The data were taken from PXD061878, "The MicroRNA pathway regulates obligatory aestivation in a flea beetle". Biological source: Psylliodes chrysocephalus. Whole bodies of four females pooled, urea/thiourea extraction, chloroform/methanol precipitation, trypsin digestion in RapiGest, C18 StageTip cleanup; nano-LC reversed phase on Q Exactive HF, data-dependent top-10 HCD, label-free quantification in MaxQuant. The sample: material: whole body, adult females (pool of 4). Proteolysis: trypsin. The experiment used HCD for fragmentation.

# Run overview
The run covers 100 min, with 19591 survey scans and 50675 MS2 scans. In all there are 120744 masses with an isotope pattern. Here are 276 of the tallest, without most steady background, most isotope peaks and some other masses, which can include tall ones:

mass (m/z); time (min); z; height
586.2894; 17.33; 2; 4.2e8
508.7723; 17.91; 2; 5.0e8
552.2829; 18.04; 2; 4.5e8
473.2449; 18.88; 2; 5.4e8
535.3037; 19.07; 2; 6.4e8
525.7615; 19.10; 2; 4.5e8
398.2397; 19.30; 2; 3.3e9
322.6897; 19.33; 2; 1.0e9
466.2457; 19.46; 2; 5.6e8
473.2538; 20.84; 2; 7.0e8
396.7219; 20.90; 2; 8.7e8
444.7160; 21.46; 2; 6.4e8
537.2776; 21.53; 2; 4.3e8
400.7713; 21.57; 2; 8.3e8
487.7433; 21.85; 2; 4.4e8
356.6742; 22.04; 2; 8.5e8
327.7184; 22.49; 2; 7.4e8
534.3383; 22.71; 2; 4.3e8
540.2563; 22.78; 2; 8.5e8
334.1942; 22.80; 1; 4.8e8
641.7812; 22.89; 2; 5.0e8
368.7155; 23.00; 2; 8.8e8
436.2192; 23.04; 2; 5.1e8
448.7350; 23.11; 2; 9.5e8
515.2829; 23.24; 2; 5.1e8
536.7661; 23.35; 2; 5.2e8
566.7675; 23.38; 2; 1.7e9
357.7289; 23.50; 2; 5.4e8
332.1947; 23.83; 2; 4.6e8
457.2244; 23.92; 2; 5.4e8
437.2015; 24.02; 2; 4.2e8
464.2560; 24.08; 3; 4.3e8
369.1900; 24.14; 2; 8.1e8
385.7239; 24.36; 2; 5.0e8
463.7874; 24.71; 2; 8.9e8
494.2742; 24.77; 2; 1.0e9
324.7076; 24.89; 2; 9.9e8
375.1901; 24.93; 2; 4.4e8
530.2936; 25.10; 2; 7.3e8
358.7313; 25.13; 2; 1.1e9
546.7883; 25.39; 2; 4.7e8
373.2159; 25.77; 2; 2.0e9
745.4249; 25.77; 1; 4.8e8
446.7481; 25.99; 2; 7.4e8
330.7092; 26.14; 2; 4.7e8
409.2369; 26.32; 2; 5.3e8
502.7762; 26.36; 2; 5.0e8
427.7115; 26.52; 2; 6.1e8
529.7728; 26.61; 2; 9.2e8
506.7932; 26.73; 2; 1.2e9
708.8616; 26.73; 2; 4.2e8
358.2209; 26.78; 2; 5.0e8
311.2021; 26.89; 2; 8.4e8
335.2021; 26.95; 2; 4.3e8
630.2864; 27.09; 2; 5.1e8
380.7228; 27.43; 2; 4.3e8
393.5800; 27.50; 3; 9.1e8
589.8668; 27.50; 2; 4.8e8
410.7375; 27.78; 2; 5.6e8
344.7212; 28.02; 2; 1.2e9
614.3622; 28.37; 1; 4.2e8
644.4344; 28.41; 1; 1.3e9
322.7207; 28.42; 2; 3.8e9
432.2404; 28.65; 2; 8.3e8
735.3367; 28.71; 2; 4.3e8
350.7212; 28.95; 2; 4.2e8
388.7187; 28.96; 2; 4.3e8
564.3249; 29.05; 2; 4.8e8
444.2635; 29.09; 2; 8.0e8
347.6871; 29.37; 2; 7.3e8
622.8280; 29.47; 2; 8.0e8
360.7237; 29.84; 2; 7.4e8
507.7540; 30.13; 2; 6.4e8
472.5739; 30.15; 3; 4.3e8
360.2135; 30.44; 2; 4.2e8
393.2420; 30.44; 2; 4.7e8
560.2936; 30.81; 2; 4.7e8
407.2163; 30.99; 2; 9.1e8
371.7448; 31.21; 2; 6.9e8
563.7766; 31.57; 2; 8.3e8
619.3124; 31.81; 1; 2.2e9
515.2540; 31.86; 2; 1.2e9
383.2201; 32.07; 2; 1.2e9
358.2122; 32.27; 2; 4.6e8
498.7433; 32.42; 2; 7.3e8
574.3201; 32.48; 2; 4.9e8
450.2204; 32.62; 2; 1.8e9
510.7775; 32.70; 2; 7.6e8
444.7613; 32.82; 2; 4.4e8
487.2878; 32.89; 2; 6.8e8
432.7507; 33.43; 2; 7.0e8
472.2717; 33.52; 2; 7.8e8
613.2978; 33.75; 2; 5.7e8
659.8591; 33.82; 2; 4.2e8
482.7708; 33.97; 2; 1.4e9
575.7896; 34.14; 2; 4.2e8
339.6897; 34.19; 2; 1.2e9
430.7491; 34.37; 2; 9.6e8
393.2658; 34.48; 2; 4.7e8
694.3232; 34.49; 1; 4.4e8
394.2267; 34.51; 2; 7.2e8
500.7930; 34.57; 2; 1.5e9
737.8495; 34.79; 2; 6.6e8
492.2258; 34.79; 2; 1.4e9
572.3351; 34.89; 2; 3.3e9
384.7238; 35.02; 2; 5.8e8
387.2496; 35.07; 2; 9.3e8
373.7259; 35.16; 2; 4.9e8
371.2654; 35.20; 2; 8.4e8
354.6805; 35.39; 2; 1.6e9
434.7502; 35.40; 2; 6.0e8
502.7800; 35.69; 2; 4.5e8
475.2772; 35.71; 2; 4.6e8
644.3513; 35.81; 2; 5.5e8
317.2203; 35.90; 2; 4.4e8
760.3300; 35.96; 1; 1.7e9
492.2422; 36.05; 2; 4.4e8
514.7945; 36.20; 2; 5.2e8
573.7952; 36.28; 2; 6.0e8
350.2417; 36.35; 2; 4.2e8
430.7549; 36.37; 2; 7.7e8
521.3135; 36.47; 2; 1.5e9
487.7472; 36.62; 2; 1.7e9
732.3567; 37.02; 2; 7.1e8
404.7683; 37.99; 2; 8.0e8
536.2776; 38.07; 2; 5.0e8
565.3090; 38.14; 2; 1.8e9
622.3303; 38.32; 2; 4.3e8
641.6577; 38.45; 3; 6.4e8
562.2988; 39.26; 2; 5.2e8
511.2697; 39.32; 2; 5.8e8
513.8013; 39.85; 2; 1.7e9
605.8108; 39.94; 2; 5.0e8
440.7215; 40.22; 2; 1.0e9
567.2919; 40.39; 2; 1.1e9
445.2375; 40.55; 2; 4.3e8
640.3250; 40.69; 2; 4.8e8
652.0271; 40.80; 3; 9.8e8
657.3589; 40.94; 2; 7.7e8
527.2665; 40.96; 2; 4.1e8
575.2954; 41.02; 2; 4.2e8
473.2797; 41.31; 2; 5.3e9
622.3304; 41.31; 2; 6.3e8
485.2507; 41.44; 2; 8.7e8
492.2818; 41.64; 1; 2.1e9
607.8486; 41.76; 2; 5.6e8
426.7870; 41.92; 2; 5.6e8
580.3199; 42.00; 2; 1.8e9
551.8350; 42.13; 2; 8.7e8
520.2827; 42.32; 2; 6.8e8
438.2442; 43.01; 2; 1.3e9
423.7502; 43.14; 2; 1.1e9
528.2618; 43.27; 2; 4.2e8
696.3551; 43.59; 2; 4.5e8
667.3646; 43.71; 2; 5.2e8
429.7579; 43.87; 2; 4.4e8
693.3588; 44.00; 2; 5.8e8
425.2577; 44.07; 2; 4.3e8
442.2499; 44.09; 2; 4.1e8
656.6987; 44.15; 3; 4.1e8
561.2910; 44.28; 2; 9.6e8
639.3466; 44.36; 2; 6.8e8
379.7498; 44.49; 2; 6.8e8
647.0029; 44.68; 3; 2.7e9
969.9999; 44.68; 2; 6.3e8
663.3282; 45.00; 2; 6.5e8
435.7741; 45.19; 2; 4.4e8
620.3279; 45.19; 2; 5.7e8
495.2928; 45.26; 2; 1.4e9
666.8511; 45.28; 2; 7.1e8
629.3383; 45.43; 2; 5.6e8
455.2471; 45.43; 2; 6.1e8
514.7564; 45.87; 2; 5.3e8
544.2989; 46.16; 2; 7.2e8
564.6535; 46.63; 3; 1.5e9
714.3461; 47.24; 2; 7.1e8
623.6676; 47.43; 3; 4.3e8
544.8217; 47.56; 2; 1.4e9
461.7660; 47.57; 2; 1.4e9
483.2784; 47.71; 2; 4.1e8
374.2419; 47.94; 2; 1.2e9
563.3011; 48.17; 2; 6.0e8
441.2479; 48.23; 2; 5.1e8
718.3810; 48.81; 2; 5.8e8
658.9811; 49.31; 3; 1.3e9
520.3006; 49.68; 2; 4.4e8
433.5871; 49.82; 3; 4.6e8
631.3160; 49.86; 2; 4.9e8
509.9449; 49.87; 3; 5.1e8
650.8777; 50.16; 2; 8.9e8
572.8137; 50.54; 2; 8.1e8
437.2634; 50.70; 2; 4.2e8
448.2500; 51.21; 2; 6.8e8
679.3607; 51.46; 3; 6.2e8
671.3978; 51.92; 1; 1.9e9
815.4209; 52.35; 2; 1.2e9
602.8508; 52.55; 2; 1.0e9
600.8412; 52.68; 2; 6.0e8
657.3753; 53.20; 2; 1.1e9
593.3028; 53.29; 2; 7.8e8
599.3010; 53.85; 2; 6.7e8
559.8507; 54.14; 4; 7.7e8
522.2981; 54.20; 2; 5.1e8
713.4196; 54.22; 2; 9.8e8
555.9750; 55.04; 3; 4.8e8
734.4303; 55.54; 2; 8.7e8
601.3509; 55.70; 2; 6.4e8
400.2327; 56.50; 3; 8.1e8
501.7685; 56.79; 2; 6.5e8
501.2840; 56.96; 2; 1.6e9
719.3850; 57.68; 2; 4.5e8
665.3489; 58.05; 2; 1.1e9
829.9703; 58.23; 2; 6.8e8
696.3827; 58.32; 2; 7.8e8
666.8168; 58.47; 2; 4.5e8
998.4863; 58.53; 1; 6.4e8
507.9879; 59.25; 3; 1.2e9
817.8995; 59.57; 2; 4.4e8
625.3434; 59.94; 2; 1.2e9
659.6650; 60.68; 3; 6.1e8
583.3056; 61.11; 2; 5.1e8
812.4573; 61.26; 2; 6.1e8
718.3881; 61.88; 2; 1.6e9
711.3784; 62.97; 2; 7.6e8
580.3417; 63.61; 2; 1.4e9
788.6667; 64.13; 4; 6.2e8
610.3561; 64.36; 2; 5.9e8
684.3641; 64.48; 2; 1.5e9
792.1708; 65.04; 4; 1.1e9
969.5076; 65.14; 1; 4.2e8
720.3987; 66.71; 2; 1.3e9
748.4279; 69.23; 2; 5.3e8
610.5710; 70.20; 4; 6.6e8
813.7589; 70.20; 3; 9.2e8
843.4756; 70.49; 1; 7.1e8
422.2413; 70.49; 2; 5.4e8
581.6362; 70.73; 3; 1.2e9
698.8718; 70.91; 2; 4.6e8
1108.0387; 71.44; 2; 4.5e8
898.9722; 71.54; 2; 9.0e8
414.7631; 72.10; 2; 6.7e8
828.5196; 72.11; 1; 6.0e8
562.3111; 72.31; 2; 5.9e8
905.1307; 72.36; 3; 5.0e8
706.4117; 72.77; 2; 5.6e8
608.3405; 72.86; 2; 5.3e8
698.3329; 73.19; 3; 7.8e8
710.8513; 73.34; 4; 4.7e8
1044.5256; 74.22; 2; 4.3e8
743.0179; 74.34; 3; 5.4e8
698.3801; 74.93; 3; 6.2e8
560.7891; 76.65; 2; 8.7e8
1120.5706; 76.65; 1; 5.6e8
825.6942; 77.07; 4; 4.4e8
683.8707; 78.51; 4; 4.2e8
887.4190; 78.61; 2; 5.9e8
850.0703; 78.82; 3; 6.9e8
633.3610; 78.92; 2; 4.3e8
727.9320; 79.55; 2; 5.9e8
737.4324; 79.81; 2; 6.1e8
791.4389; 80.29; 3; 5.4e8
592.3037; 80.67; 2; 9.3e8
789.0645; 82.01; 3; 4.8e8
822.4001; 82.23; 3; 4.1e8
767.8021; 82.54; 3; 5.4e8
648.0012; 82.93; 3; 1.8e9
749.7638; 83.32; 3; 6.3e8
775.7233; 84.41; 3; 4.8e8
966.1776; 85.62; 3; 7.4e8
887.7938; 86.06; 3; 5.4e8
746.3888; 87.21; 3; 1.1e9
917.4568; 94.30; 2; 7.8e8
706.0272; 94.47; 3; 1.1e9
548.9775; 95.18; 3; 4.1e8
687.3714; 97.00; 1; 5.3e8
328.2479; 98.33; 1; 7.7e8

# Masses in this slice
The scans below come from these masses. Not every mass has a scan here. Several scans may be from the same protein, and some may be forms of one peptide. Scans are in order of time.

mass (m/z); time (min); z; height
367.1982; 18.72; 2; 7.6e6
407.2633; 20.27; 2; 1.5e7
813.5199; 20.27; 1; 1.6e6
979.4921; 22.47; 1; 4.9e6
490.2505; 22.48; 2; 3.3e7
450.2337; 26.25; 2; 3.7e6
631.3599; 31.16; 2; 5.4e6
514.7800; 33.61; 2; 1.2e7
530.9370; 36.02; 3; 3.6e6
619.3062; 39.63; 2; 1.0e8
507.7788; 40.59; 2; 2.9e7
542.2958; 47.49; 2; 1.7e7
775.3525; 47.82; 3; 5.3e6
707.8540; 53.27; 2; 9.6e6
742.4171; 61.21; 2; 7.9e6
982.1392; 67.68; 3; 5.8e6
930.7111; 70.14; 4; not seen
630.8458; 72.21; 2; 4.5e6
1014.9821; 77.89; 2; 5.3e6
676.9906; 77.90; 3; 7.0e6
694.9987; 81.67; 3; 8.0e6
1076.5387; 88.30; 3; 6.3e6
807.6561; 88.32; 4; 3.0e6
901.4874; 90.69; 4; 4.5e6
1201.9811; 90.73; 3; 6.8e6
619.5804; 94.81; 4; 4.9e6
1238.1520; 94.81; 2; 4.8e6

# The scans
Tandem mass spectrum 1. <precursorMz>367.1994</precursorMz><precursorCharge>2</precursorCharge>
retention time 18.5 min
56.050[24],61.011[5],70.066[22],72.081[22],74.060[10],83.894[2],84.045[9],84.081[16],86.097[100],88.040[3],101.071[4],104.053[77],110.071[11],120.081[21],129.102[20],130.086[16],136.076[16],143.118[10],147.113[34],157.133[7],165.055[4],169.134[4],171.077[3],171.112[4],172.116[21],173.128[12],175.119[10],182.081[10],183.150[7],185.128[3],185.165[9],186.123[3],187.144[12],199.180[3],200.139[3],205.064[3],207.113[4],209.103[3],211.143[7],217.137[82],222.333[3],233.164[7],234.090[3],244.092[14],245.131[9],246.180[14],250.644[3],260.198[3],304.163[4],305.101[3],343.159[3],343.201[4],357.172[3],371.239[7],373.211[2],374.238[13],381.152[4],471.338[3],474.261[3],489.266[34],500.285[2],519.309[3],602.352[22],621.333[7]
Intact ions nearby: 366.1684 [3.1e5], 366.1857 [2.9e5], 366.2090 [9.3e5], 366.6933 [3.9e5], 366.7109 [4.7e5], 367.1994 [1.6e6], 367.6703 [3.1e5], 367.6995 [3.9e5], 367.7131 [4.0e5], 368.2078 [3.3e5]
Sequences that fit:
1. MLDGAVK	95%
From: Talin-2 (PSYICH_LOCUS14856, A0A9P0D632)
Fragment annotation: 147.113 -> y1 | 246.180 -> y2 | 374.238 -> y4 | 489.266 -> y5 | 602.352 -> y6 | 245.131 -> b2 | 129.102 -> y1-H2O | 130.086 -> y1-NH3 | 217.137 -> a2 | 143.118 -> internal AV-CO | 171.112 -> internal AV | 244.092 -> internal DGA | 343.159 -> internal DGAV | 72.081 -> V immonium | 84.081 -> K-NH3 immonium | 86.097 -> L/I immonium | 88.040 -> D immonium | 104.053 -> M immonium

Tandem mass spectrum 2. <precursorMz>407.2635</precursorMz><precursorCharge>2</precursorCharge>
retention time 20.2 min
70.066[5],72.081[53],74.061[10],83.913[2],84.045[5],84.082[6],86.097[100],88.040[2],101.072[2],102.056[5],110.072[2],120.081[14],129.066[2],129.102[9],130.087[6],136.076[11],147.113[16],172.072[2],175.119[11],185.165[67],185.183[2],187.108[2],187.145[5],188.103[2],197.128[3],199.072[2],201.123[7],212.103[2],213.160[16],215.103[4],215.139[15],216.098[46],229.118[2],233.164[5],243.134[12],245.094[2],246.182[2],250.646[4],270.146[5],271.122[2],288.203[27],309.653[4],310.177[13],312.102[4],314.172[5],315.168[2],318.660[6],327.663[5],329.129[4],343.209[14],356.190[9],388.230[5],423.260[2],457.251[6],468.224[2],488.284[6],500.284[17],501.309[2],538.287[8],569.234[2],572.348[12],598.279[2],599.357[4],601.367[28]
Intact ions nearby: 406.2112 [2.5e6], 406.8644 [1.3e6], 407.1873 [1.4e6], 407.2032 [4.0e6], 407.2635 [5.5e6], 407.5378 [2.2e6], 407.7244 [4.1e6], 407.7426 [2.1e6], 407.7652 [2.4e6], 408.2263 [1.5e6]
Sequences that fit:
1. VILNQVK	85%
From: Ketimine reductase mu-crystallin (PSYICH_LOCUS1507, A0A9P0CHL8)
Fragment annotation: 147.113 -> y1 | 246.182 -> y2 | 488.284 -> y4 | 601.367 -> y5 | 213.160 -> b2 | 129.102 -> y1-H2O | 130.087 -> y1-NH3 | 423.260 -> b4-NH3 | 185.165 -> a2 | 356.190 -> internal LNQ | 72.081 -> V immonium | 84.045 -> Q-NH3 immonium | 84.082 -> K-NH3 immonium | 86.097 -> L/I immonium | 101.072 -> Q immonium

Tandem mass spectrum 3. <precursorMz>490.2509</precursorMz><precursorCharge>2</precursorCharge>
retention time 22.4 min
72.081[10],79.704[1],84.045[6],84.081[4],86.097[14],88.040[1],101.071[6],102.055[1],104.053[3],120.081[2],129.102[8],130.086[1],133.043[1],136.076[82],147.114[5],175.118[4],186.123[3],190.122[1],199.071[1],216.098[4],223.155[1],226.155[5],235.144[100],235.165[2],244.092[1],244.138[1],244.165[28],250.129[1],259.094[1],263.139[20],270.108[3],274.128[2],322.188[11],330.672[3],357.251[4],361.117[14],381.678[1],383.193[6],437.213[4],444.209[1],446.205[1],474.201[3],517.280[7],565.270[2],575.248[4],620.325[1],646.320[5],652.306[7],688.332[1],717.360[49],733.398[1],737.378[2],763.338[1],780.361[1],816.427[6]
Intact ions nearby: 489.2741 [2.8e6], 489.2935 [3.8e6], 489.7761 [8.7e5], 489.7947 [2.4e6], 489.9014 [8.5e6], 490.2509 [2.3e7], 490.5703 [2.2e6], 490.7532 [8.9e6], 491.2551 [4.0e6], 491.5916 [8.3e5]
Sequences that fit:
1. YVAEC[+57.0215]IPK	99%
From: NADH dehydrogenase [ubiquinone] iron-sulfur protein 3, mitochondrial (PSYICH_LOCUS8231, A0A9P0CWK5)
Fragment annotation: 147.114 -> y1 | 244.165 -> y2 | 357.251 -> y3 | 517.280 -> y4 | 646.320 -> y5 | 717.360 -> y6 | 816.427 -> y7 | 263.139 -> b2 | 129.102 -> y1-H2O | 130.086 -> y1-NH3 | 226.155 -> y2-H2O | 235.144 -> a2 | 361.117 -> internal AEC[+57.0215] | 474.201 -> internal AEC[+57.0215]I | 72.081 -> V immonium | 84.045 -> E-H2O immonium | 84.081 -> K-NH3 immonium | 86.097 -> L/I immonium | 102.055 -> E immonium | 133.043 -> C(cam) immonium | 136.076 -> Y immonium
Looks chimeric with: GKEEMLQSQDFR (3+, m/z 489.90): 175.118 -> y1 | 186.123 -> b2 | 322.188 -> y2 | 437.213 -> y3 | 444.209 -> b4 | 565.270 -> y4 | 575.248 -> b5 | 652.306 -> y5 | 688.332 -> b6 | 780.361 -> y6

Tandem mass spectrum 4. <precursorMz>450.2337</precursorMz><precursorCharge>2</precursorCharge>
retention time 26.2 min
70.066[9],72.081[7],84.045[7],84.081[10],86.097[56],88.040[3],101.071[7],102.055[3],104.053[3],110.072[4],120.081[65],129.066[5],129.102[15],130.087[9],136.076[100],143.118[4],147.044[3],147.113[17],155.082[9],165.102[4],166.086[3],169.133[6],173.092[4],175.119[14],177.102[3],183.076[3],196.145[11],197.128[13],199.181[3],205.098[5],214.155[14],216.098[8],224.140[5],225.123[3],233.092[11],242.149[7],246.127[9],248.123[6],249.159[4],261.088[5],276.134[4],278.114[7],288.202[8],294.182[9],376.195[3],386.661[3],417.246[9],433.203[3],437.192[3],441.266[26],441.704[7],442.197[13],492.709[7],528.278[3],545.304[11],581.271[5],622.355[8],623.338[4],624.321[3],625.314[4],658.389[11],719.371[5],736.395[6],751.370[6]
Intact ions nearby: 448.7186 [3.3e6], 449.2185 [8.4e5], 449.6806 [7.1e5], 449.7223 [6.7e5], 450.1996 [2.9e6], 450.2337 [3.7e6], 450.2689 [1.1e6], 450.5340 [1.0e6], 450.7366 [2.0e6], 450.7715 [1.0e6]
Sequences that fit:
1. YNTNIFK	95%
From: Ketimine reductase mu-crystallin (PSYICH_LOCUS1507, A0A9P0CHL8)
Fragment annotation: 147.113 -> y1 | 294.182 -> y2 | 622.355 -> y5 | 736.395 -> y6 | 278.114 -> b2 | 129.102 -> y1-H2O | 130.087 -> y1-NH3 | 719.371 -> y6-NH3 | 261.088 -> b2-NH3 | 216.098 -> internal NT | 84.081 -> K-NH3 immonium | 86.097 -> L/I immonium | 120.081 -> F immonium | 136.076 -> Y immonium

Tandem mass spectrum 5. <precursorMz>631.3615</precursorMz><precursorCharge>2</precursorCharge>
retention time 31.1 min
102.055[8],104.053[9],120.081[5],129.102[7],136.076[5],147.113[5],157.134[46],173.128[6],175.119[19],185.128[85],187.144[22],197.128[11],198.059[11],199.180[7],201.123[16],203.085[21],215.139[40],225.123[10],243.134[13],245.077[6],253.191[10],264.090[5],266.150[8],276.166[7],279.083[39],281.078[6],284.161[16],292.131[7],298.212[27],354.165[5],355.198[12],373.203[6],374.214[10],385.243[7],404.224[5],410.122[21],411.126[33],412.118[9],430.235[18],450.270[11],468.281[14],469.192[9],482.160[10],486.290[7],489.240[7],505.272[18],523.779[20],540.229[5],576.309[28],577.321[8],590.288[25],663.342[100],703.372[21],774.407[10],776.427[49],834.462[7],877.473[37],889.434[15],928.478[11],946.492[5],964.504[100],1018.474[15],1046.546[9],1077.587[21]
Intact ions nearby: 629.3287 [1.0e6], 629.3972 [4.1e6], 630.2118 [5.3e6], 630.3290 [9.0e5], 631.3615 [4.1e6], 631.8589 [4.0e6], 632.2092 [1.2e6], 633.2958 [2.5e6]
Sequences that fit:
1. ALISTISATQTR	99%
From: Talin-2 (PSYICH_LOCUS14856, A0A9P0D632)
Fragment annotation: 175.119 -> y1 | 276.166 -> y2 | 404.224 -> y3 | 505.272 -> y4 | 576.309 -> y5 | 663.342 -> y6 | 776.427 -> y7 | 877.473 -> y8 | 964.504 -> y9 | 1077.587 -> y10 | 185.128 -> b2 | 298.212 -> b3 | 385.243 -> b4 | 486.290 -> b5 | 430.235 -> y8-H2O 2+ | 946.492 -> y9-H2O | 468.281 -> b5-H2O | 157.134 -> a2 | 173.128 -> internal IS-CO | 187.144 -> internal TI-CO | 197.128 -> internal TI-H2O | 201.123 -> internal IS | 215.139 -> internal TI

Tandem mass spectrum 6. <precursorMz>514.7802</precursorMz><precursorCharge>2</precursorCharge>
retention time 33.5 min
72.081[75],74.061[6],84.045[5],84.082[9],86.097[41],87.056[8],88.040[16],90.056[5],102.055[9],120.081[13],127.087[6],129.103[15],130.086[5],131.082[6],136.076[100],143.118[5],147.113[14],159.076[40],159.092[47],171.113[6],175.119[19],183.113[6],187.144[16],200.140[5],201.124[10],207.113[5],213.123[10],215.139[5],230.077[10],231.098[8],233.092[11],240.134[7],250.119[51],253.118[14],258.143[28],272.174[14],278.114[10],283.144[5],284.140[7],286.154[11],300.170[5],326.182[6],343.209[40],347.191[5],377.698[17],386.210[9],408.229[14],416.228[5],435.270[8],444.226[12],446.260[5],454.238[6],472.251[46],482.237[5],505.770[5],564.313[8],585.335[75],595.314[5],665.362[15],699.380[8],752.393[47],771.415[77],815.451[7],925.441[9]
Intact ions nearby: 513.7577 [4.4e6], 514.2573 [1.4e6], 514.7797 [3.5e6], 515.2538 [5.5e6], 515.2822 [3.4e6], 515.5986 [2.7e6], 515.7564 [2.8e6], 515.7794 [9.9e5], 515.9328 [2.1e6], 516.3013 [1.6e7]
Sequences that fit:
1. TGVWLEPAR	99%
From: Talin-2 (PSYICH_LOCUS14856, A0A9P0D632)
Fragment annotation: 175.119 -> y1 | 343.209 -> y3 | 472.251 -> y4 | 585.335 -> y5 | 771.415 -> y6 | 386.210 -> y6 2+ | 159.076 -> b2 | 258.143 -> b3 | 444.226 -> b4 | 326.182 -> y3-NH3 | 454.238 -> y4-H2O | 377.698 -> y6-NH3 2+ | 240.134 -> b3-H2O | 74.061 -> a1 | 131.082 -> a2 | 416.228 -> a4 | 505.770 -> prec-H2O 2+ | 272.174 -> internal WL-CO | 286.154 -> internal VW | 300.170 -> internal WL | 72.081 -> V immonium | 84.045 -> E-H2O immonium | 86.097 -> L/I immonium | 102.055 -> E immonium | 159.092 -> W immonium

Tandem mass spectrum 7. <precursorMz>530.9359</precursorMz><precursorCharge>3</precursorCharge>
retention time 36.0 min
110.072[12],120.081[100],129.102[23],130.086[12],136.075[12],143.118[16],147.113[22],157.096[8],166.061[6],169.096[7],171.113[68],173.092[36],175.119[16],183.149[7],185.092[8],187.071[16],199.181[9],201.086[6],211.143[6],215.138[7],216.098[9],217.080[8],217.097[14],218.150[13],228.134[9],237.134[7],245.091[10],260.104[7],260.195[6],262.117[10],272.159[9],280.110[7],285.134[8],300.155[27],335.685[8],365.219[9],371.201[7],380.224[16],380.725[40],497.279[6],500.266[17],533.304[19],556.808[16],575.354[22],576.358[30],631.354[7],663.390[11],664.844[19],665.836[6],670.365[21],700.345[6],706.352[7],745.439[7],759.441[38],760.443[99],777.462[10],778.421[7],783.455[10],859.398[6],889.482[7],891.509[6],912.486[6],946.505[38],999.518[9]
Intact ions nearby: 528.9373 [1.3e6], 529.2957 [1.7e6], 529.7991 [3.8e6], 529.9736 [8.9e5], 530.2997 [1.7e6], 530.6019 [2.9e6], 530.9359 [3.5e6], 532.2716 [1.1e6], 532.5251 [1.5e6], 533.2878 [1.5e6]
Sequences that fit:
1. FNSELSELHSAISR as its M+1 isotope	99%
From: Talin-2 (PSYICH_LOCUS14856, A0A9P0D632)
Fragment annotation: 175.119 -> y1 | 533.304 -> y5 | 670.365 -> y6 | 335.685 -> y6 2+ | 783.455 -> y7 | 912.486 -> y8 | 999.518 -> y9 | 500.266 -> y9 2+ | 556.808 -> y10 2+ | 664.844 -> y12 2+ | 262.117 -> b2 | 245.091 -> b2-NH3 | 272.159 -> internal SAI | 110.072 -> H immonium | 120.081 -> F immonium

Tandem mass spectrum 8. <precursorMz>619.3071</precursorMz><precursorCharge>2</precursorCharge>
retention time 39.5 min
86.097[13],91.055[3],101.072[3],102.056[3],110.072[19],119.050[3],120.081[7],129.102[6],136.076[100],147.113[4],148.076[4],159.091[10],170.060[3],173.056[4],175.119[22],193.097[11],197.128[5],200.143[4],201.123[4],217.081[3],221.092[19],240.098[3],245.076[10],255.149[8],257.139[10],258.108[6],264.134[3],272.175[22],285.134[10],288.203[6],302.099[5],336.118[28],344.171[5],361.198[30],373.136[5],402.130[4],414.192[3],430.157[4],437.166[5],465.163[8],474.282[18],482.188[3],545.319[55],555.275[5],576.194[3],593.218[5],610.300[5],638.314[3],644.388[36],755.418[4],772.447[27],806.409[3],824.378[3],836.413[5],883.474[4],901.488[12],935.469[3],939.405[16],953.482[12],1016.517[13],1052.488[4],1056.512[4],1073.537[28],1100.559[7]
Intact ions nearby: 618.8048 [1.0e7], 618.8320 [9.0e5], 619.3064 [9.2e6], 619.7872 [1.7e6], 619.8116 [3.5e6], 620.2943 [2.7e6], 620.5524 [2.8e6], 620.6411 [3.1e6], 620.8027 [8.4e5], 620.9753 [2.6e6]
Sequences that fit:
1. YGDEQVAIWR as its M+1 isotope	90%
2. HFFNFQEIR	5%
The evidence is split between these peptides.
From: Phosphoglycerate mutase (PSYICH_LOCUS4495, A0A9P0CMQ4)
Fragment annotation (top candidate): 175.119 -> y1 | 361.198 -> y2 | 474.282 -> y3 | 545.319 -> y4 | 644.388 -> y5 | 772.447 -> y6 | 901.488 -> y7 | 1016.517 -> y8 | 1073.537 -> y9 | 221.092 -> b2 | 336.118 -> b3 | 465.163 -> b4 | 593.218 -> b5 | 344.171 -> y2-NH3 | 755.418 -> y6-NH3 | 883.474 -> y7-H2O | 1056.512 -> y9-NH3 | 576.194 -> b5-NH3 | 193.097 -> a2 | 437.166 -> a4 | 173.056 -> internal GD | 217.081 -> internal DE-CO | 240.098 -> internal EQ-H2O | 245.076 -> internal DE | 258.108 -> internal EQ | 302.099 -> internal GDE | 373.136 -> internal DEQ | 430.157 -> internal GDEQ | 86.097 -> L/I immonium | 101.072 -> Q immonium | 102.056 -> E immonium | 136.076 -> Y immonium | 159.091 -> W immonium

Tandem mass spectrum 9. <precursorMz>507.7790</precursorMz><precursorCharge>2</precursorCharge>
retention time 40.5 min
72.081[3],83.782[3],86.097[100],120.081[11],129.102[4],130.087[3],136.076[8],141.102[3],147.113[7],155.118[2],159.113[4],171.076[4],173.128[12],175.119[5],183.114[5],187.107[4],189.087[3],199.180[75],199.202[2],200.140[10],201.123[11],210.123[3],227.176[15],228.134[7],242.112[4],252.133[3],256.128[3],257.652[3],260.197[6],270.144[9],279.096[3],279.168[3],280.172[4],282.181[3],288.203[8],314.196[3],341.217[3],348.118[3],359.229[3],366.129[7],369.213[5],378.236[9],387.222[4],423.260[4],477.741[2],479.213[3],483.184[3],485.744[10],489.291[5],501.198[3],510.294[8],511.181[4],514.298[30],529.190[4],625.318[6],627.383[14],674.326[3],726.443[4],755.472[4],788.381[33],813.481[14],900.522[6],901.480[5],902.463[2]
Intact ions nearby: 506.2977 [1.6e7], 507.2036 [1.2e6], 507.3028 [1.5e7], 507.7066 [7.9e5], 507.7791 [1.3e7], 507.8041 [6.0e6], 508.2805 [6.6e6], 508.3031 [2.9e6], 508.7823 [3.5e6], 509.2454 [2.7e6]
Sequences that fit:
1. LIYDSYLK	99%
From: Ketimine reductase mu-crystallin (PSYICH_LOCUS1507, A0A9P0CHL8)
Fragment annotation: 147.113 -> y1 | 260.197 -> y2 | 423.260 -> y3 | 510.294 -> y4 | 625.318 -> y5 | 788.381 -> y6 | 227.176 -> b2 | 129.102 -> y1-H2O | 130.087 -> y1-NH3 | 199.180 -> a2 | 279.096 -> internal YD | 348.118 -> internal YDS-H2O | 366.129 -> internal YDS | 479.213 -> internal IYDS | 529.190 -> internal YDSY | 86.097 -> L/I immonium | 136.076 -> Y immonium
Looks chimeric with: LSSVLPEIR (2+, m/z 507.30): 175.119 -> y1 | 201.123 -> b2 | 288.203 -> y2 | 387.222 -> b4 | 514.298 -> y4 | 627.383 -> y5 | 813.481 -> y7 | 900.522 -> y8

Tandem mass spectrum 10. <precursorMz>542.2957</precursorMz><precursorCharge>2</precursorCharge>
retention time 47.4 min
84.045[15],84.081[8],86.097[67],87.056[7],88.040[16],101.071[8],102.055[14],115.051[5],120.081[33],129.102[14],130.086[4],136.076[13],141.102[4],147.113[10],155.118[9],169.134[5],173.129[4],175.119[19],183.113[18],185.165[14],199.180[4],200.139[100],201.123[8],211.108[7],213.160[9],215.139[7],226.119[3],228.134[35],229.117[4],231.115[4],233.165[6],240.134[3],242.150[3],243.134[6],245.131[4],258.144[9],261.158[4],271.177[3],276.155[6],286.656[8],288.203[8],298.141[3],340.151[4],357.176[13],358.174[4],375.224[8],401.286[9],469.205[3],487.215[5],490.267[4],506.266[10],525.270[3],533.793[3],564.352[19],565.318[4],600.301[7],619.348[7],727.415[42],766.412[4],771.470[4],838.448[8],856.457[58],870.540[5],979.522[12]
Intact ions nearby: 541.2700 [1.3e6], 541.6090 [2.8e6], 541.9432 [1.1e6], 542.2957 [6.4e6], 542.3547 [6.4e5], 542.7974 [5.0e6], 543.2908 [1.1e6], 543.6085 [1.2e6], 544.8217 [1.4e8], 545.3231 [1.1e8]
Sequences that fit:
1. NLEYYILR	99%
From: Talin-2 (PSYICH_LOCUS14856, A0A9P0D632)
Fragment annotation: 175.119 -> y1 | 288.203 -> y2 | 401.286 -> y3 | 564.352 -> y4 | 727.415 -> y5 | 856.457 -> y6 | 228.134 -> b2 | 357.176 -> b3 | 271.177 -> y2-NH3 | 838.448 -> y6-H2O | 211.108 -> b2-NH3 | 340.151 -> b3-NH3 | 87.056 -> a1 | 200.139 -> a2 | 215.139 -> internal LE-CO | 243.134 -> internal LE | 84.045 -> E-H2O immonium | 86.097 -> L/I immonium | 102.055 -> E immonium | 136.076 -> Y immonium
Looks chimeric with: GGDKELQEFLMVEK (3+, m/z 541.61): 115.051 -> b2 | 147.113 -> y1 | 276.155 -> y2 | 358.174 -> b4 | 375.224 -> y3 | 487.215 -> b5 | 506.266 -> y4 | 600.301 -> b6 | 619.348 -> y5 | 766.412 -> y6

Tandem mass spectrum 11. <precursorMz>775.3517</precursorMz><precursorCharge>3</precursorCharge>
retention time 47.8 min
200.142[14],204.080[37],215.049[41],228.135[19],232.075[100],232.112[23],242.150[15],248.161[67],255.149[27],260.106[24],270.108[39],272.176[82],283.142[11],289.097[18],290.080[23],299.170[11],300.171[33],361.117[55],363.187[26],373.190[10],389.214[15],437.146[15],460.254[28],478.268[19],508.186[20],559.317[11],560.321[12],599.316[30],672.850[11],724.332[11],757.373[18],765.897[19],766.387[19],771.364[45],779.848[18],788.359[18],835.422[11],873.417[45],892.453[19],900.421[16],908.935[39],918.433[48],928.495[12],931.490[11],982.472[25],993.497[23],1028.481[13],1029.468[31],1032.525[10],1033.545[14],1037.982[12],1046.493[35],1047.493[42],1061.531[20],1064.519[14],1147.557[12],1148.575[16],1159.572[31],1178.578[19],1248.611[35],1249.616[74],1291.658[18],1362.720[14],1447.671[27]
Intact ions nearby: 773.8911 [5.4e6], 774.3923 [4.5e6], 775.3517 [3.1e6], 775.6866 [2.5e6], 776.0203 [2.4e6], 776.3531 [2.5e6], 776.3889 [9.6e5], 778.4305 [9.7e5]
Sequences that fit:
1. AC[+57.0215]EFAGLQC[+57.0215]QIQFGDHVDTK	99%
From: Talin-2 (PSYICH_LOCUS14856, A0A9P0D632)
Fragment annotation: 248.161 -> y2 | 363.187 -> y3 | 599.316 -> y5 | 771.364 -> y7 | 918.433 -> y8 | 1046.493 -> y9 | 1159.572 -> y10 | 1447.671 -> y12 | 724.332 -> y12 2+ | 788.359 -> y13 2+ | 873.417 -> y15 2+ | 908.935 -> y16 2+ | 982.472 -> y17 2+ | 232.075 -> b2 | 361.117 -> b3 | 508.186 -> b4 | 900.421 -> y8-H2O | 1028.481 -> y9-H2O | 1029.468 -> y9-NH3 | 779.848 -> y13-NH3 2+ | 1037.982 -> y18-H2O 2+ | 204.080 -> a2 | 242.150 -> internal LQ | 289.097 -> internal QC[+57.0215] | 290.080 -> internal C[+57.0215]E | 299.170 -> internal GLQ | 437.146 -> internal C[+57.0215]EF | 1047.493 -> y9 isotope
Looks chimeric with: C[+57.0215]VINATGPFTDSIR (2+, m/z 775.89): 260.106 -> b2 | 373.190 -> b3 | 892.453 -> y8 | 993.497 -> y9 | 1178.578 -> y11 | 1291.658 -> y12

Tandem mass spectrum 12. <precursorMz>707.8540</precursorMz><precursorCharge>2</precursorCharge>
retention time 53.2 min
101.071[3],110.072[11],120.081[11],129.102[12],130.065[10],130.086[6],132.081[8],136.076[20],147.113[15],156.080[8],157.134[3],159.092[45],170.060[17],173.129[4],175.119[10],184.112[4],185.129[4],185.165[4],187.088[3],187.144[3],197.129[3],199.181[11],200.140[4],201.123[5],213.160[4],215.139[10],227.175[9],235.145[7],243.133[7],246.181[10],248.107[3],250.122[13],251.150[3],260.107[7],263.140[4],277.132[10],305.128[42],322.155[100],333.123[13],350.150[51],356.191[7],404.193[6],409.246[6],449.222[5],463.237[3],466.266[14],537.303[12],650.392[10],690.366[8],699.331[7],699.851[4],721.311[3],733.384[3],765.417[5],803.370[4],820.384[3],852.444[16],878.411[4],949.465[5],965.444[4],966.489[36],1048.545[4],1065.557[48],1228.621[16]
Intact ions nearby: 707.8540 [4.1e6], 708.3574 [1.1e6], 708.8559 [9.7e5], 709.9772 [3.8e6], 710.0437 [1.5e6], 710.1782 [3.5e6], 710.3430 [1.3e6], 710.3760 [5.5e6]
Sequences that fit:
1. WYVNSDLAGYVK	75%
Fragment annotation: 147.113 -> y1 | 246.181 -> y2 | 409.246 -> y3 | 466.266 -> y4 | 537.303 -> y5 | 650.392 -> y6 | 765.417 -> y7 | 852.444 -> y8 | 966.489 -> y9 | 1065.557 -> y10 | 1228.621 -> y11 | 350.150 -> b2 | 449.222 -> b3 | 878.411 -> b7 | 129.102 -> y1-H2O | 130.086 -> y1-NH3 | 949.465 -> y9-NH3 | 322.155 -> a2 | 157.134 -> internal LA-CO | 185.129 -> internal LA | 235.145 -> internal YV-CO | 263.140 -> internal YV | 136.076 -> Y immonium | 159.092 -> W immonium

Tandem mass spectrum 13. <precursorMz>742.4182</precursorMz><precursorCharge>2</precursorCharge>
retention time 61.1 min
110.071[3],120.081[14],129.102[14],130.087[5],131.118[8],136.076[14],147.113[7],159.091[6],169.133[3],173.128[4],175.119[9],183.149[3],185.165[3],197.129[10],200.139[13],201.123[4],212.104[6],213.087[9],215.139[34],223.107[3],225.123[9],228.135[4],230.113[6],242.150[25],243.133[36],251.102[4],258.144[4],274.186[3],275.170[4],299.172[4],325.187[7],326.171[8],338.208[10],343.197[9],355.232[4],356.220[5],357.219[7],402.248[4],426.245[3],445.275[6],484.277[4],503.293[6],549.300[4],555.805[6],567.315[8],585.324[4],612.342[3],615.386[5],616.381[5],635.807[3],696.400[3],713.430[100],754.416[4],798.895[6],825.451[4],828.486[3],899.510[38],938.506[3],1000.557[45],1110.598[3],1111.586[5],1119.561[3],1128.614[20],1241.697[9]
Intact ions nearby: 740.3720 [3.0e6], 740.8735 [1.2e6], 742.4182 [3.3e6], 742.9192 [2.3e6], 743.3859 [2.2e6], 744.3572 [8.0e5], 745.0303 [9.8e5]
Sequences that fit:
1. EILQTWPLTQVR	99%
From: Talin-2 (PSYICH_LOCUS14856, A0A9P0D632)
Fragment annotation: 175.119 -> y1 | 274.186 -> y2 | 402.248 -> y3 | 503.293 -> y4 | 616.381 -> y5 | 713.430 -> y6 | 357.219 -> y6 2+ | 899.510 -> y7 | 1000.557 -> y8 | 1128.614 -> y9 | 1241.697 -> y10 | 243.133 -> b2 | 356.220 -> b3 | 484.277 -> b4 | 585.324 -> b5 | 696.400 -> y6-NH3 | 1110.598 -> y9-H2O | 1111.586 -> y9-NH3 | 555.805 -> y9-H2O 2+ | 612.342 -> y10-H2O 2+ | 225.123 -> b2-H2O | 338.208 -> b3-H2O | 567.315 -> b5-H2O | 215.139 -> a2 | 200.139 -> internal QV-CO | 212.104 -> internal QT-H2O | 228.135 -> internal QV | 230.113 -> internal QT | 242.150 -> internal LQ | 325.187 -> internal LQT-H2O | 343.197 -> internal LQT | 355.232 -> internal ILQ | 159.091 -> W immonium

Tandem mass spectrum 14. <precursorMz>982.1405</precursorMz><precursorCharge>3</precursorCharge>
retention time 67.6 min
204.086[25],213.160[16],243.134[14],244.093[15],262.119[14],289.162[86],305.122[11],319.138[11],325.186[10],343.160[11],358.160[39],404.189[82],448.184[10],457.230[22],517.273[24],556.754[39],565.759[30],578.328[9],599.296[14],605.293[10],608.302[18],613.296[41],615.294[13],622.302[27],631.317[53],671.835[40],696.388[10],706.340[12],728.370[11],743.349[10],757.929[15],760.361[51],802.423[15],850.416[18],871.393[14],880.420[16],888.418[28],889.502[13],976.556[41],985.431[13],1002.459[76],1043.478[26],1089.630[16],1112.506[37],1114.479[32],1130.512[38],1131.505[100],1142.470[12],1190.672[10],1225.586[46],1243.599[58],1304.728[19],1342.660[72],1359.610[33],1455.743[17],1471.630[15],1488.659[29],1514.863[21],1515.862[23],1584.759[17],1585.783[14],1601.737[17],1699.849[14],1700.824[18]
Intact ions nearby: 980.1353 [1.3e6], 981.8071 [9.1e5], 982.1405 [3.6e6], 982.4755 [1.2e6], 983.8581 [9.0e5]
Sequences that fit:
1. LGITNHDEYSIVLEDIENQENIDNR as its M+1 isotope	99%
From: Talin-2 (PSYICH_LOCUS14856, A0A9P0D632)
Fragment annotation: 289.162 -> y2 | 404.189 -> y3 | 517.273 -> y4 | 631.317 -> y5 | 760.361 -> y6 | 888.418 -> y7 | 1002.459 -> y8 | 1131.505 -> y9 | 1359.610 -> y11 | 1488.659 -> y12 | 1601.737 -> y13 | 1700.824 -> y14 | 880.420 -> b8 | 1043.478 -> b9 | 1130.512 -> b10 | 565.759 -> b10 2+ | 1243.599 -> b11 | 622.302 -> b11 2+ | 1342.660 -> b12 | 671.835 -> b12 2+ | 1455.743 -> b13 | 728.370 -> b13 2+ | 850.416 -> b15 2+ | 871.393 -> y7-NH3 | 985.431 -> y8-NH3 | 1114.479 -> y9-NH3 | 1471.630 -> y12-NH3 | 1112.506 -> b10-H2O | 556.754 -> b10-H2O 2+ | 1225.586 -> b11-H2O | 213.160 -> internal IV | 243.134 -> internal LE | 244.093 -> internal EN | 343.160 -> internal NID | 358.160 -> internal LED | 457.230 -> internal VLED

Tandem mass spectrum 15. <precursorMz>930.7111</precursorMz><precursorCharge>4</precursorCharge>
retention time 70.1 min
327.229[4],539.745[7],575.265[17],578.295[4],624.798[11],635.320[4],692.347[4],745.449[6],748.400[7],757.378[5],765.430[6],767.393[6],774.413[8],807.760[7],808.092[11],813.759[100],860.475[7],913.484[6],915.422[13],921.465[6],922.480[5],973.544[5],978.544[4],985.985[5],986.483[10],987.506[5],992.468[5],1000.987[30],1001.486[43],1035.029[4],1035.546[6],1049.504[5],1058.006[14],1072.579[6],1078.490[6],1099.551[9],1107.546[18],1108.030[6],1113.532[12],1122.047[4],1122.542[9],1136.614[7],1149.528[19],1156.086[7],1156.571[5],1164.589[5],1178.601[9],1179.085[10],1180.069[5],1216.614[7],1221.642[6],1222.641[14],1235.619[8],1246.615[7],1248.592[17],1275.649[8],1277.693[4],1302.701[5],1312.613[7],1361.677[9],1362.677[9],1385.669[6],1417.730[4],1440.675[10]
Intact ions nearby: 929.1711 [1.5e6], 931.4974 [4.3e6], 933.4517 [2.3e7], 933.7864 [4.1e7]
Sequences that fit: no reliable match

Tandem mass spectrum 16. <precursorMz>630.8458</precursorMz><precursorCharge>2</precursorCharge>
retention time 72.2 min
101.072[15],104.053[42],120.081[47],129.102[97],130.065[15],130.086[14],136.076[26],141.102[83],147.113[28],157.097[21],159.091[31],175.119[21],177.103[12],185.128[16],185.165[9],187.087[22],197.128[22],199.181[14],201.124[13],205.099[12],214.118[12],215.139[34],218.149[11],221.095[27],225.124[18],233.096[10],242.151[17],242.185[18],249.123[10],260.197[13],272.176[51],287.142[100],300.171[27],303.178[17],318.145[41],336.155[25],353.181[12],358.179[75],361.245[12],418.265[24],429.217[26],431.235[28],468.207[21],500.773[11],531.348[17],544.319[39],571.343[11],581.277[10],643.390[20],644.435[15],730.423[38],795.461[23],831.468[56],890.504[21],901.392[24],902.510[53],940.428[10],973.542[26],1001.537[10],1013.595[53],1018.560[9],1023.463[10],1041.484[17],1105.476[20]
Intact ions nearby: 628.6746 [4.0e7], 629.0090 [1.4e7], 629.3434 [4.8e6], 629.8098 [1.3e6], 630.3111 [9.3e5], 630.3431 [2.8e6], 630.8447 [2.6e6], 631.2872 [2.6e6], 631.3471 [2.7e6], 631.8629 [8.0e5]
Sequences that fit:
1. ELQDMLLSLAK	99%
From: Talin-2 (PSYICH_LOCUS14856, A0A9P0D632)
Fragment annotation: 147.113 -> y1 | 218.149 -> y2 | 418.265 -> y4 | 531.348 -> y5 | 644.435 -> y6 | 890.504 -> y8 | 1018.560 -> y9 | 129.102 -> y1-H2O | 130.086 -> y1-NH3 | 201.124 -> y2-NH3 | 1001.537 -> y9-NH3 | 500.773 -> y9-H2O 2+ | 225.124 -> b2-H2O | 353.181 -> b3-H2O | 468.207 -> b4-H2O | 215.139 -> a2 | 101.072 -> Q immonium | 104.053 -> M immonium

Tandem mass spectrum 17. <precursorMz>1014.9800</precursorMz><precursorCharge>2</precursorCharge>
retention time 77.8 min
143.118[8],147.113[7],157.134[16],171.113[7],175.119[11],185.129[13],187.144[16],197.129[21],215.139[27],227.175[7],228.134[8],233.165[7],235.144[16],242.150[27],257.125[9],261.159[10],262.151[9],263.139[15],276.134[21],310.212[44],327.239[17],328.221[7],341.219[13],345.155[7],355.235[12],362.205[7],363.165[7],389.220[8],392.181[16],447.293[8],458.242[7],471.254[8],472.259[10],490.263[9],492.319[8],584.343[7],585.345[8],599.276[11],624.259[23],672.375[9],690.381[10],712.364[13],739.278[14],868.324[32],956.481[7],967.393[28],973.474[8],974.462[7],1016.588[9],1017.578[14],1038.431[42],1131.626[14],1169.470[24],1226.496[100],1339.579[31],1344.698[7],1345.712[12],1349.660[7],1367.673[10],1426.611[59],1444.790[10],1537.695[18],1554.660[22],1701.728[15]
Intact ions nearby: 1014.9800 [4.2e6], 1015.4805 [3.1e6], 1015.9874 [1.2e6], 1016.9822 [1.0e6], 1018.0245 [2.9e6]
Sequences that fit:
1. ITIFQSLGMAVEDC[+57.0215]AMSR	99%
From: Ketimine reductase mu-crystallin (PSYICH_LOCUS1507, A0A9P0CHL8)
Fragment annotation: 175.119 -> y1 | 262.151 -> y2 | 624.259 -> y5 | 739.278 -> y6 | 868.324 -> y7 | 967.393 -> y8 | 1038.431 -> y9 | 1169.470 -> y10 | 1226.496 -> y11 | 1339.579 -> y12 | 1426.611 -> y13 | 1554.660 -> y14 | 1701.728 -> y15 | 215.139 -> b2 | 328.221 -> b3 | 690.381 -> b6 | 197.129 -> b2-H2O | 310.212 -> b3-H2O | 585.345 -> b5-H2O | 672.375 -> b6-H2O | 187.144 -> a2 | 143.118 -> internal LG-CO | 171.113 -> internal LG | 233.165 -> internal IF-CO | 261.159 -> internal IF | 276.134 -> internal FQ | 345.155 -> internal FQS-H2O | 362.205 -> internal TIF | 363.165 -> internal FQS | 389.220 -> internal IFQ | 490.263 -> internal TIFQ

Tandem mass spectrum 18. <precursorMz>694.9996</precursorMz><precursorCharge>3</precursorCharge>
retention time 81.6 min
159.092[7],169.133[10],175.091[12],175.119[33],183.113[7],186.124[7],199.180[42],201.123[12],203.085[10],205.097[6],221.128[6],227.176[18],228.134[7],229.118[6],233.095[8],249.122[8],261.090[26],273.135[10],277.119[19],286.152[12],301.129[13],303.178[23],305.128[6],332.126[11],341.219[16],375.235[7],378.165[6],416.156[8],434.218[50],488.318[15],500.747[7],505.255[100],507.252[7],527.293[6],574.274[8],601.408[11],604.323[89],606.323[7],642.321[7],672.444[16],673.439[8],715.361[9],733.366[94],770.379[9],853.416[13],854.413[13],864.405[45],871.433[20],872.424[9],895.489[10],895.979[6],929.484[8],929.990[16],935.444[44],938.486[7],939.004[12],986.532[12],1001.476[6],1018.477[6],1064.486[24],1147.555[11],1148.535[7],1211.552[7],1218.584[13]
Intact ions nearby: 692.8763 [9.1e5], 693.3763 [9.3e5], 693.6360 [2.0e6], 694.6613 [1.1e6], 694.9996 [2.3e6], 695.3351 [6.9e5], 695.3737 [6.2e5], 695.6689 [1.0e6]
Sequences that fit:
1. LINWDQTFEAMEVAMQR as its M+1 isotope	99%
From: Ketimine reductase mu-crystallin (PSYICH_LOCUS1507, A0A9P0CHL8)
Fragment annotation: 175.119 -> y1 | 303.178 -> y2 | 434.218 -> y3 | 505.255 -> y4 | 604.323 -> y5 | 733.366 -> y6 | 864.405 -> y7 | 935.444 -> y8 | 1064.486 -> y9 | 1211.552 -> y10 | 227.176 -> b2 | 341.219 -> b3 | 527.293 -> b4 | 642.321 -> b5 | 770.379 -> b6 | 871.433 -> b7 | 1218.584 -> b10 | 286.152 -> y2-NH3 | 715.361 -> y6-H2O | 853.416 -> b7-H2O | 1001.476 -> b8-NH3 | 199.180 -> a2 | 175.091 -> internal AM-CO | 201.123 -> internal EV-CO | 203.085 -> internal AM | 221.128 -> internal TF-CO | 228.134 -> internal IN | 229.118 -> internal EV | 233.095 -> internal ME-CO | 249.122 -> internal TF | 261.090 -> internal ME | 273.135 -> internal NW-CO | 277.119 -> internal FE | 301.129 -> internal NW | 332.126 -> internal EAM | 378.165 -> internal TFE | 416.156 -> internal NWD | 159.092 -> W immonium | 854.413 -> b7-H2O isotope

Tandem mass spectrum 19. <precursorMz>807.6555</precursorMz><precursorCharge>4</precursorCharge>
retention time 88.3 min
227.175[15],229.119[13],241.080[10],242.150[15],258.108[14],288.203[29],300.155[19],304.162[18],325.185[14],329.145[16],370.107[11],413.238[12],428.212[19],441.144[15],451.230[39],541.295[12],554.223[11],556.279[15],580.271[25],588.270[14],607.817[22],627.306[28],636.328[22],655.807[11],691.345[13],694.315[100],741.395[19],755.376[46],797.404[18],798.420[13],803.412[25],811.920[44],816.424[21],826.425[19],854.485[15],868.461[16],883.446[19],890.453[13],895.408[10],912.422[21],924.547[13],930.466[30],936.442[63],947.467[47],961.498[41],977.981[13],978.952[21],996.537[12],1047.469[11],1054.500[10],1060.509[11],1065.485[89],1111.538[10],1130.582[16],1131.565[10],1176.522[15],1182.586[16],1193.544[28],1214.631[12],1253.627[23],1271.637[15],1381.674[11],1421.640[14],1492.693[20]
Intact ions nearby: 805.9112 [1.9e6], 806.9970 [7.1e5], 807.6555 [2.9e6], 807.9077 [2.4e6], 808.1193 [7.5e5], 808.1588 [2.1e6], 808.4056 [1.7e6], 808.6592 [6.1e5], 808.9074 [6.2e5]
Sequences that fit:
1. AKPAC[+57.0215]QGLGIDAAQQLIADLQEELNEFER	99%
From: Talin-2 (PSYICH_LOCUS14856, A0A9P0D632)
Fragment annotation: 304.162 -> y2 | 451.230 -> y3 | 580.271 -> y4 | 694.315 -> y5 | 936.442 -> y7 | 1065.485 -> y8 | 1193.544 -> y9 | 1421.640 -> y11 | 1492.693 -> y12 | 826.425 -> b8 | 883.446 -> b9 | 996.537 -> b10 | 556.279 -> b11 2+ | 1182.586 -> b12 | 1253.627 -> b13 | 691.345 -> b14 2+ | 755.376 -> b15 2+ | 811.920 -> b16 2+ | 868.461 -> b17 2+ | 961.498 -> b19 2+ | 1047.469 -> y8-H2O | 1176.522 -> y9-NH3 | 588.270 -> y9-H2O 2+ | 227.175 -> internal LI | 229.119 -> internal ID | 242.150 -> internal QL | 258.108 -> internal QE | 300.155 -> internal IDA | 413.238 -> internal LIAD | 428.212 -> internal ADLQ

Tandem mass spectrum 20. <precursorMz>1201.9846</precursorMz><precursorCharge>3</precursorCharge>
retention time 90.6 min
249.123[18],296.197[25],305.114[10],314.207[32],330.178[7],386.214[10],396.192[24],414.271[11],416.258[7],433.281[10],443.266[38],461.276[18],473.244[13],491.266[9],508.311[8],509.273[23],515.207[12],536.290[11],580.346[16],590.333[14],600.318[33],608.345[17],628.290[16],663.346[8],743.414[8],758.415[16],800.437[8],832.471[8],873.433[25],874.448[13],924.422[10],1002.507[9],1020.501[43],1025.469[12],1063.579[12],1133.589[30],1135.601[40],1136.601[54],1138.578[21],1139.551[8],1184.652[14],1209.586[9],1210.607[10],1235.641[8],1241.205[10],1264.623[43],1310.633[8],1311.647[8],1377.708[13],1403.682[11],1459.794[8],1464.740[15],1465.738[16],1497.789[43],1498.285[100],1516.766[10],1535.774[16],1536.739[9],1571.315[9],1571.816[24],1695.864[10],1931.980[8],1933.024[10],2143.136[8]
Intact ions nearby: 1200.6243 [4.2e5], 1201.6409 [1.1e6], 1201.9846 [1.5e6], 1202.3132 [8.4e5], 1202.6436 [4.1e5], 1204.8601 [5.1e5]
Sequences that fit:
1. LVTFFPTNSDLPKPLPSVLASIMLFDENTGLPK as its M+2 isotope	85%
From: Ketimine reductase mu-crystallin (PSYICH_LOCUS1507, A0A9P0CHL8)
Fragment annotation: 414.271 -> y4 | 873.433 -> y8 | 1020.501 -> y9 | 1133.589 -> y10 | 1264.623 -> y11 | 1377.708 -> y12 | 1464.740 -> y13 | 1535.774 -> y14 | 1497.789 -> y28 2+ | 1571.315 -> y29 2+ | 314.207 -> b3 | 461.276 -> b4 | 608.345 -> b5 | 1235.641 -> b11 | 296.197 -> b3-H2O | 443.266 -> b4-H2O | 590.333 -> b5-H2O | 433.281 -> a4 | 580.346 -> a5 | 396.192 -> internal TFF | 515.207 -> internal PTNSD | 628.290 -> internal PTNSDL | 1465.738 -> y13 isotope | 1498.285 -> y28 2+ isotope | 1571.816 -> y29 2+ isotope

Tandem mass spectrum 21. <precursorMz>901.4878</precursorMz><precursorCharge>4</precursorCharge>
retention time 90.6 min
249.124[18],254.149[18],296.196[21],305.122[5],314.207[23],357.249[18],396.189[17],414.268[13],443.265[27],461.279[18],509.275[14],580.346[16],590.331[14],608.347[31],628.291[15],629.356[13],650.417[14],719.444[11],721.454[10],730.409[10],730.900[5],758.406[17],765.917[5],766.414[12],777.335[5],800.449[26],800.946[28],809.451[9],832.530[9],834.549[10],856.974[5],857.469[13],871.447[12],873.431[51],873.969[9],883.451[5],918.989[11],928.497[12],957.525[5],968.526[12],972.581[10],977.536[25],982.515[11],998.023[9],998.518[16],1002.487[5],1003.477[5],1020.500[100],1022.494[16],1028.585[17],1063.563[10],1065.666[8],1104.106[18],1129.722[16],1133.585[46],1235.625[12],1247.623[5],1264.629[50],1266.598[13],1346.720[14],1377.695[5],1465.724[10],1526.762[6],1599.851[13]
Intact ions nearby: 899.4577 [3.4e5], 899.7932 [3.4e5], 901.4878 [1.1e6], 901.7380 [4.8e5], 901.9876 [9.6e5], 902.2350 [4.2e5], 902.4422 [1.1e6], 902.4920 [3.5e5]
Sequences that fit:
1. LVTFFPTNSDLPKPLPSVLASIMLFDENTGLPK as its M+1 isotope	90%
From: Ketimine reductase mu-crystallin (PSYICH_LOCUS1507, A0A9P0CHL8)
Fragment annotation: 357.249 -> y3 | 414.268 -> y4 | 629.356 -> y6 | 758.406 -> y7 | 873.431 -> y8 | 1020.500 -> y9 | 1133.585 -> y10 | 1264.629 -> y11 | 1377.695 -> y12 | 314.207 -> b3 | 461.279 -> b4 | 608.347 -> b5 | 1235.625 -> b11 | 730.900 -> b13 2+ | 977.536 -> b18 2+ | 1002.487 -> y9-H2O | 1003.477 -> y9-NH3 | 1247.623 -> y11-NH3 | 296.196 -> b3-H2O | 443.265 -> b4-H2O | 590.331 -> b5-H2O | 918.989 -> b17-H2O 2+ | 968.526 -> b18-H2O 2+ | 1104.106 -> b21-H2O 2+ | 580.346 -> a5 | 249.124 -> internal TF | 396.189 -> internal TFF | 628.291 -> internal PTNSDL

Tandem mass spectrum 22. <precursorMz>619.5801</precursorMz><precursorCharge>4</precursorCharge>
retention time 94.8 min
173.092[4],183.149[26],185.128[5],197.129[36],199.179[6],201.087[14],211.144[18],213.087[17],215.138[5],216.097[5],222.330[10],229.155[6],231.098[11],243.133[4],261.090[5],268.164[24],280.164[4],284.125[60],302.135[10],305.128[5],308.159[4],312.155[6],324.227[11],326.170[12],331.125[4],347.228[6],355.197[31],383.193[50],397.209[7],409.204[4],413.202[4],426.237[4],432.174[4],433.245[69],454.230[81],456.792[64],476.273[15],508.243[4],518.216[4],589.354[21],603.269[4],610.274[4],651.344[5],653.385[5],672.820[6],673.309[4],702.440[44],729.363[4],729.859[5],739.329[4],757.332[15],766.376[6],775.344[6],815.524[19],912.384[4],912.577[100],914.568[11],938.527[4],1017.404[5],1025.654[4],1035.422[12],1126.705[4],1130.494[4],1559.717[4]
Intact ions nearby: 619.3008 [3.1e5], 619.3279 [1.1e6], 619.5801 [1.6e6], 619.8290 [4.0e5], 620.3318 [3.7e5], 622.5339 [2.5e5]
Sequences that fit:
1. ETLSQDTMELAETIPLLIESIK as its M+1 isotope	99%
From: Talin-2 (PSYICH_LOCUS14856, A0A9P0D632)
Fragment annotation: 347.228 -> y3 | 476.273 -> y4 | 589.354 -> y5 | 702.440 -> y6 | 815.524 -> y7 | 912.577 -> y8 | 456.792 -> y8 2+ | 1025.654 -> y9 | 1126.705 -> y10 | 231.098 -> b2 | 775.344 -> b7 | 1035.422 -> b9 | 213.087 -> b2-H2O | 326.170 -> b3-H2O | 413.202 -> b4-H2O | 757.332 -> b7-H2O | 1130.494 -> b10-H2O | 284.125 -> internal AET-H2O | 302.135 -> internal AET | 324.227 -> internal IPL | 331.125 -> internal SQD | 432.174 -> internal SQDT | 653.385 -> internal PLLIES

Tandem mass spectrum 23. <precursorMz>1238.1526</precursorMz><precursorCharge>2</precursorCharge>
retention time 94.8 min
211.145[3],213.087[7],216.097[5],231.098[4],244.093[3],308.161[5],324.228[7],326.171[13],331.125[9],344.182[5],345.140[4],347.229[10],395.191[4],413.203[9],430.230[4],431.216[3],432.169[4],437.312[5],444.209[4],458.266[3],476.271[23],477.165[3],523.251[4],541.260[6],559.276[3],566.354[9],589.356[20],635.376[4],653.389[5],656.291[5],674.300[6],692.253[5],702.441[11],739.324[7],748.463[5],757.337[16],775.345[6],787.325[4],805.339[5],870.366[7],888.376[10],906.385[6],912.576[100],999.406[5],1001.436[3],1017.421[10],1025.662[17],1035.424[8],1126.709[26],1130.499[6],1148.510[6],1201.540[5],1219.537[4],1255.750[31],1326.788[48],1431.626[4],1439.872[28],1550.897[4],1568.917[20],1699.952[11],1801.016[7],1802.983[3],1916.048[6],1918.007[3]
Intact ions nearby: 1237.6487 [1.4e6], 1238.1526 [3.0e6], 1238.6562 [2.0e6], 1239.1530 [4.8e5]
Sequences that fit:
1. ETLSQDTMELAETIPLLIESIK as its M+1 isotope	99%
From: Talin-2 (PSYICH_LOCUS14856, A0A9P0D632)
Fragment annotation: 347.229 -> y3 | 476.271 -> y4 | 589.356 -> y5 | 702.441 -> y6 | 912.576 -> y8 | 1025.662 -> y9 | 1126.709 -> y10 | 1255.750 -> y11 | 1326.788 -> y12 | 1439.872 -> y13 | 1568.917 -> y14 | 1699.952 -> y15 | 1801.016 -> y16 | 231.098 -> b2 | 344.182 -> b3 | 431.216 -> b4 | 559.276 -> b5 | 674.300 -> b6 | 775.345 -> b7 | 906.385 -> b8 | 1035.424 -> b9 | 1148.510 -> b10 | 458.266 -> y4-H2O | 1550.897 -> y14-H2O | 213.087 -> b2-H2O | 326.171 -> b3-H2O | 413.203 -> b4-H2O | 541.260 -> b5-H2O | 656.291 -> b6-H2O | 757.337 -> b7-H2O | 888.376 -> b8-H2O | 1017.421 -> b9-H2O | 1130.499 -> b10-H2O | 1201.540 -> b11-H2O | 1431.626 -> b13-H2O | 211.145 -> internal IP | 216.097 -> internal SQ | 244.093 -> internal QD | 324.228 -> internal IPL | 331.125 -> internal SQD | 345.140 -> internal QDT | 430.230 -> internal TLSQ | 437.312 -> internal IPLL | 444.209 -> internal LSQD | 477.165 -> internal DTME | 566.354 -> internal PLLIE | 653.389 -> internal PLLIES

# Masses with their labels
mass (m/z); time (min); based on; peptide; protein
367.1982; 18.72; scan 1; MLDGAVK; Talin-2 (A0A9P0D632)
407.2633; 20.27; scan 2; VILNQVK; Ketimine reductase mu-crystallin (A0A9P0CHL8)
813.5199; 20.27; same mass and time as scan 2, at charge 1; VILNQVK; Ketimine reductase mu-crystallin (A0A9P0CHL8)
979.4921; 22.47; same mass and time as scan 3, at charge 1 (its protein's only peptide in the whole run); YVAEC[+57.0215]IPK; NADH dehydrogenase [ubiquinone] iron-sulfur protein 3, mitochondrial (A0A9P0CWK5) (rests on one peptide)
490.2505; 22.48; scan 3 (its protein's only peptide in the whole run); YVAEC[+57.0215]IPK; NADH dehydrogenase [ubiquinone] iron-sulfur protein 3, mitochondrial (A0A9P0CWK5) (rests on one peptide)
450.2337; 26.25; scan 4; YNTNIFK; Ketimine reductase mu-crystallin (A0A9P0CHL8)
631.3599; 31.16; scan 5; ALISTISATQTR; Talin-2 (A0A9P0D632)
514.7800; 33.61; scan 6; TGVWLEPAR; Talin-2 (A0A9P0D632)
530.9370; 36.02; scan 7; FNSELSELHSAISR as its M+1 isotope; Talin-2 (A0A9P0D632)
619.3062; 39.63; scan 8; YGDEQVAIWR as its M+1 isotope; Phosphoglycerate mutase (A0A9P0CMQ4)
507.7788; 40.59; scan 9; LIYDSYLK; Ketimine reductase mu-crystallin (A0A9P0CHL8)
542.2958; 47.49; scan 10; NLEYYILR; Talin-2 (A0A9P0D632)
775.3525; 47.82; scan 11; AC[+57.0215]EFAGLQC[+57.0215]QIQFGDHVDTK; Talin-2 (A0A9P0D632)
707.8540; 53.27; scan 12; WYVNSDLAGYVK (uncertain); -
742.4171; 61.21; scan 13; EILQTWPLTQVR; Talin-2 (A0A9P0D632)
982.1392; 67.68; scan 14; LGITNHDEYSIVLEDIENQENIDNR as its M+1 isotope; Talin-2 (A0A9P0D632)
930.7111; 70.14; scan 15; unlabelled; -
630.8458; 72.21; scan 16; ELQDMLLSLAK; Talin-2 (A0A9P0D632)
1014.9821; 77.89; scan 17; ITIFQSLGMAVEDC[+57.0215]AMSR; Ketimine reductase mu-crystallin (A0A9P0CHL8)
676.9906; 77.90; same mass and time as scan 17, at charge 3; ITIFQSLGMAVEDC[+57.0215]AMSR; Ketimine reductase mu-crystallin (A0A9P0CHL8)
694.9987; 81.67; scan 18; LINWDQTFEAMEVAMQR as its M+1 isotope; Ketimine reductase mu-crystallin (A0A9P0CHL8)
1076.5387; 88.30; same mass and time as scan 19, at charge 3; AKPAC[+57.0215]QGLGIDAAQQLIADLQEELNEFER; Talin-2 (A0A9P0D632)
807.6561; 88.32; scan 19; AKPAC[+57.0215]QGLGIDAAQQLIADLQEELNEFER; Talin-2 (A0A9P0D632)
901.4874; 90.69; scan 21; LVTFFPTNSDLPKPLPSVLASIMLFDENTGLPK as its M+1 isotope; Ketimine reductase mu-crystallin (A0A9P0CHL8)
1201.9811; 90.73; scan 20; LVTFFPTNSDLPKPLPSVLASIMLFDENTGLPK as its M+2 isotope; Ketimine reductase mu-crystallin (A0A9P0CHL8)
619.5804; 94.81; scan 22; ETLSQDTMELAETIPLLIESIK as its M+1 isotope; Talin-2 (A0A9P0D632)
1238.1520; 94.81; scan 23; ETLSQDTMELAETIPLLIESIK as its M+1 isotope; Talin-2 (A0A9P0D632)

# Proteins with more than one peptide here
- Scans 1, 5, 6, 7, 10, 11, 13, 14, 16, 19, 22 and 23: 11 peptides of Talin-2 (PSYICH_LOCUS14856, A0A9P0D632). These scans cover residues 58-74, 92-98, 119-143, 241-260, 353-364, 513-524, 682-692, 969-990 and 1046-1088 of its 2836 residues.
- Scans 2, 4, 9, 17, 18, 20 and 21: 6 peptides of Ketimine reductase mu-crystallin (PSYICH_LOCUS1507, A0A9P0CHL8). These scans cover residues 12-28, 70-102, 183-189, 278-284 and 291-316 of its 320 residues.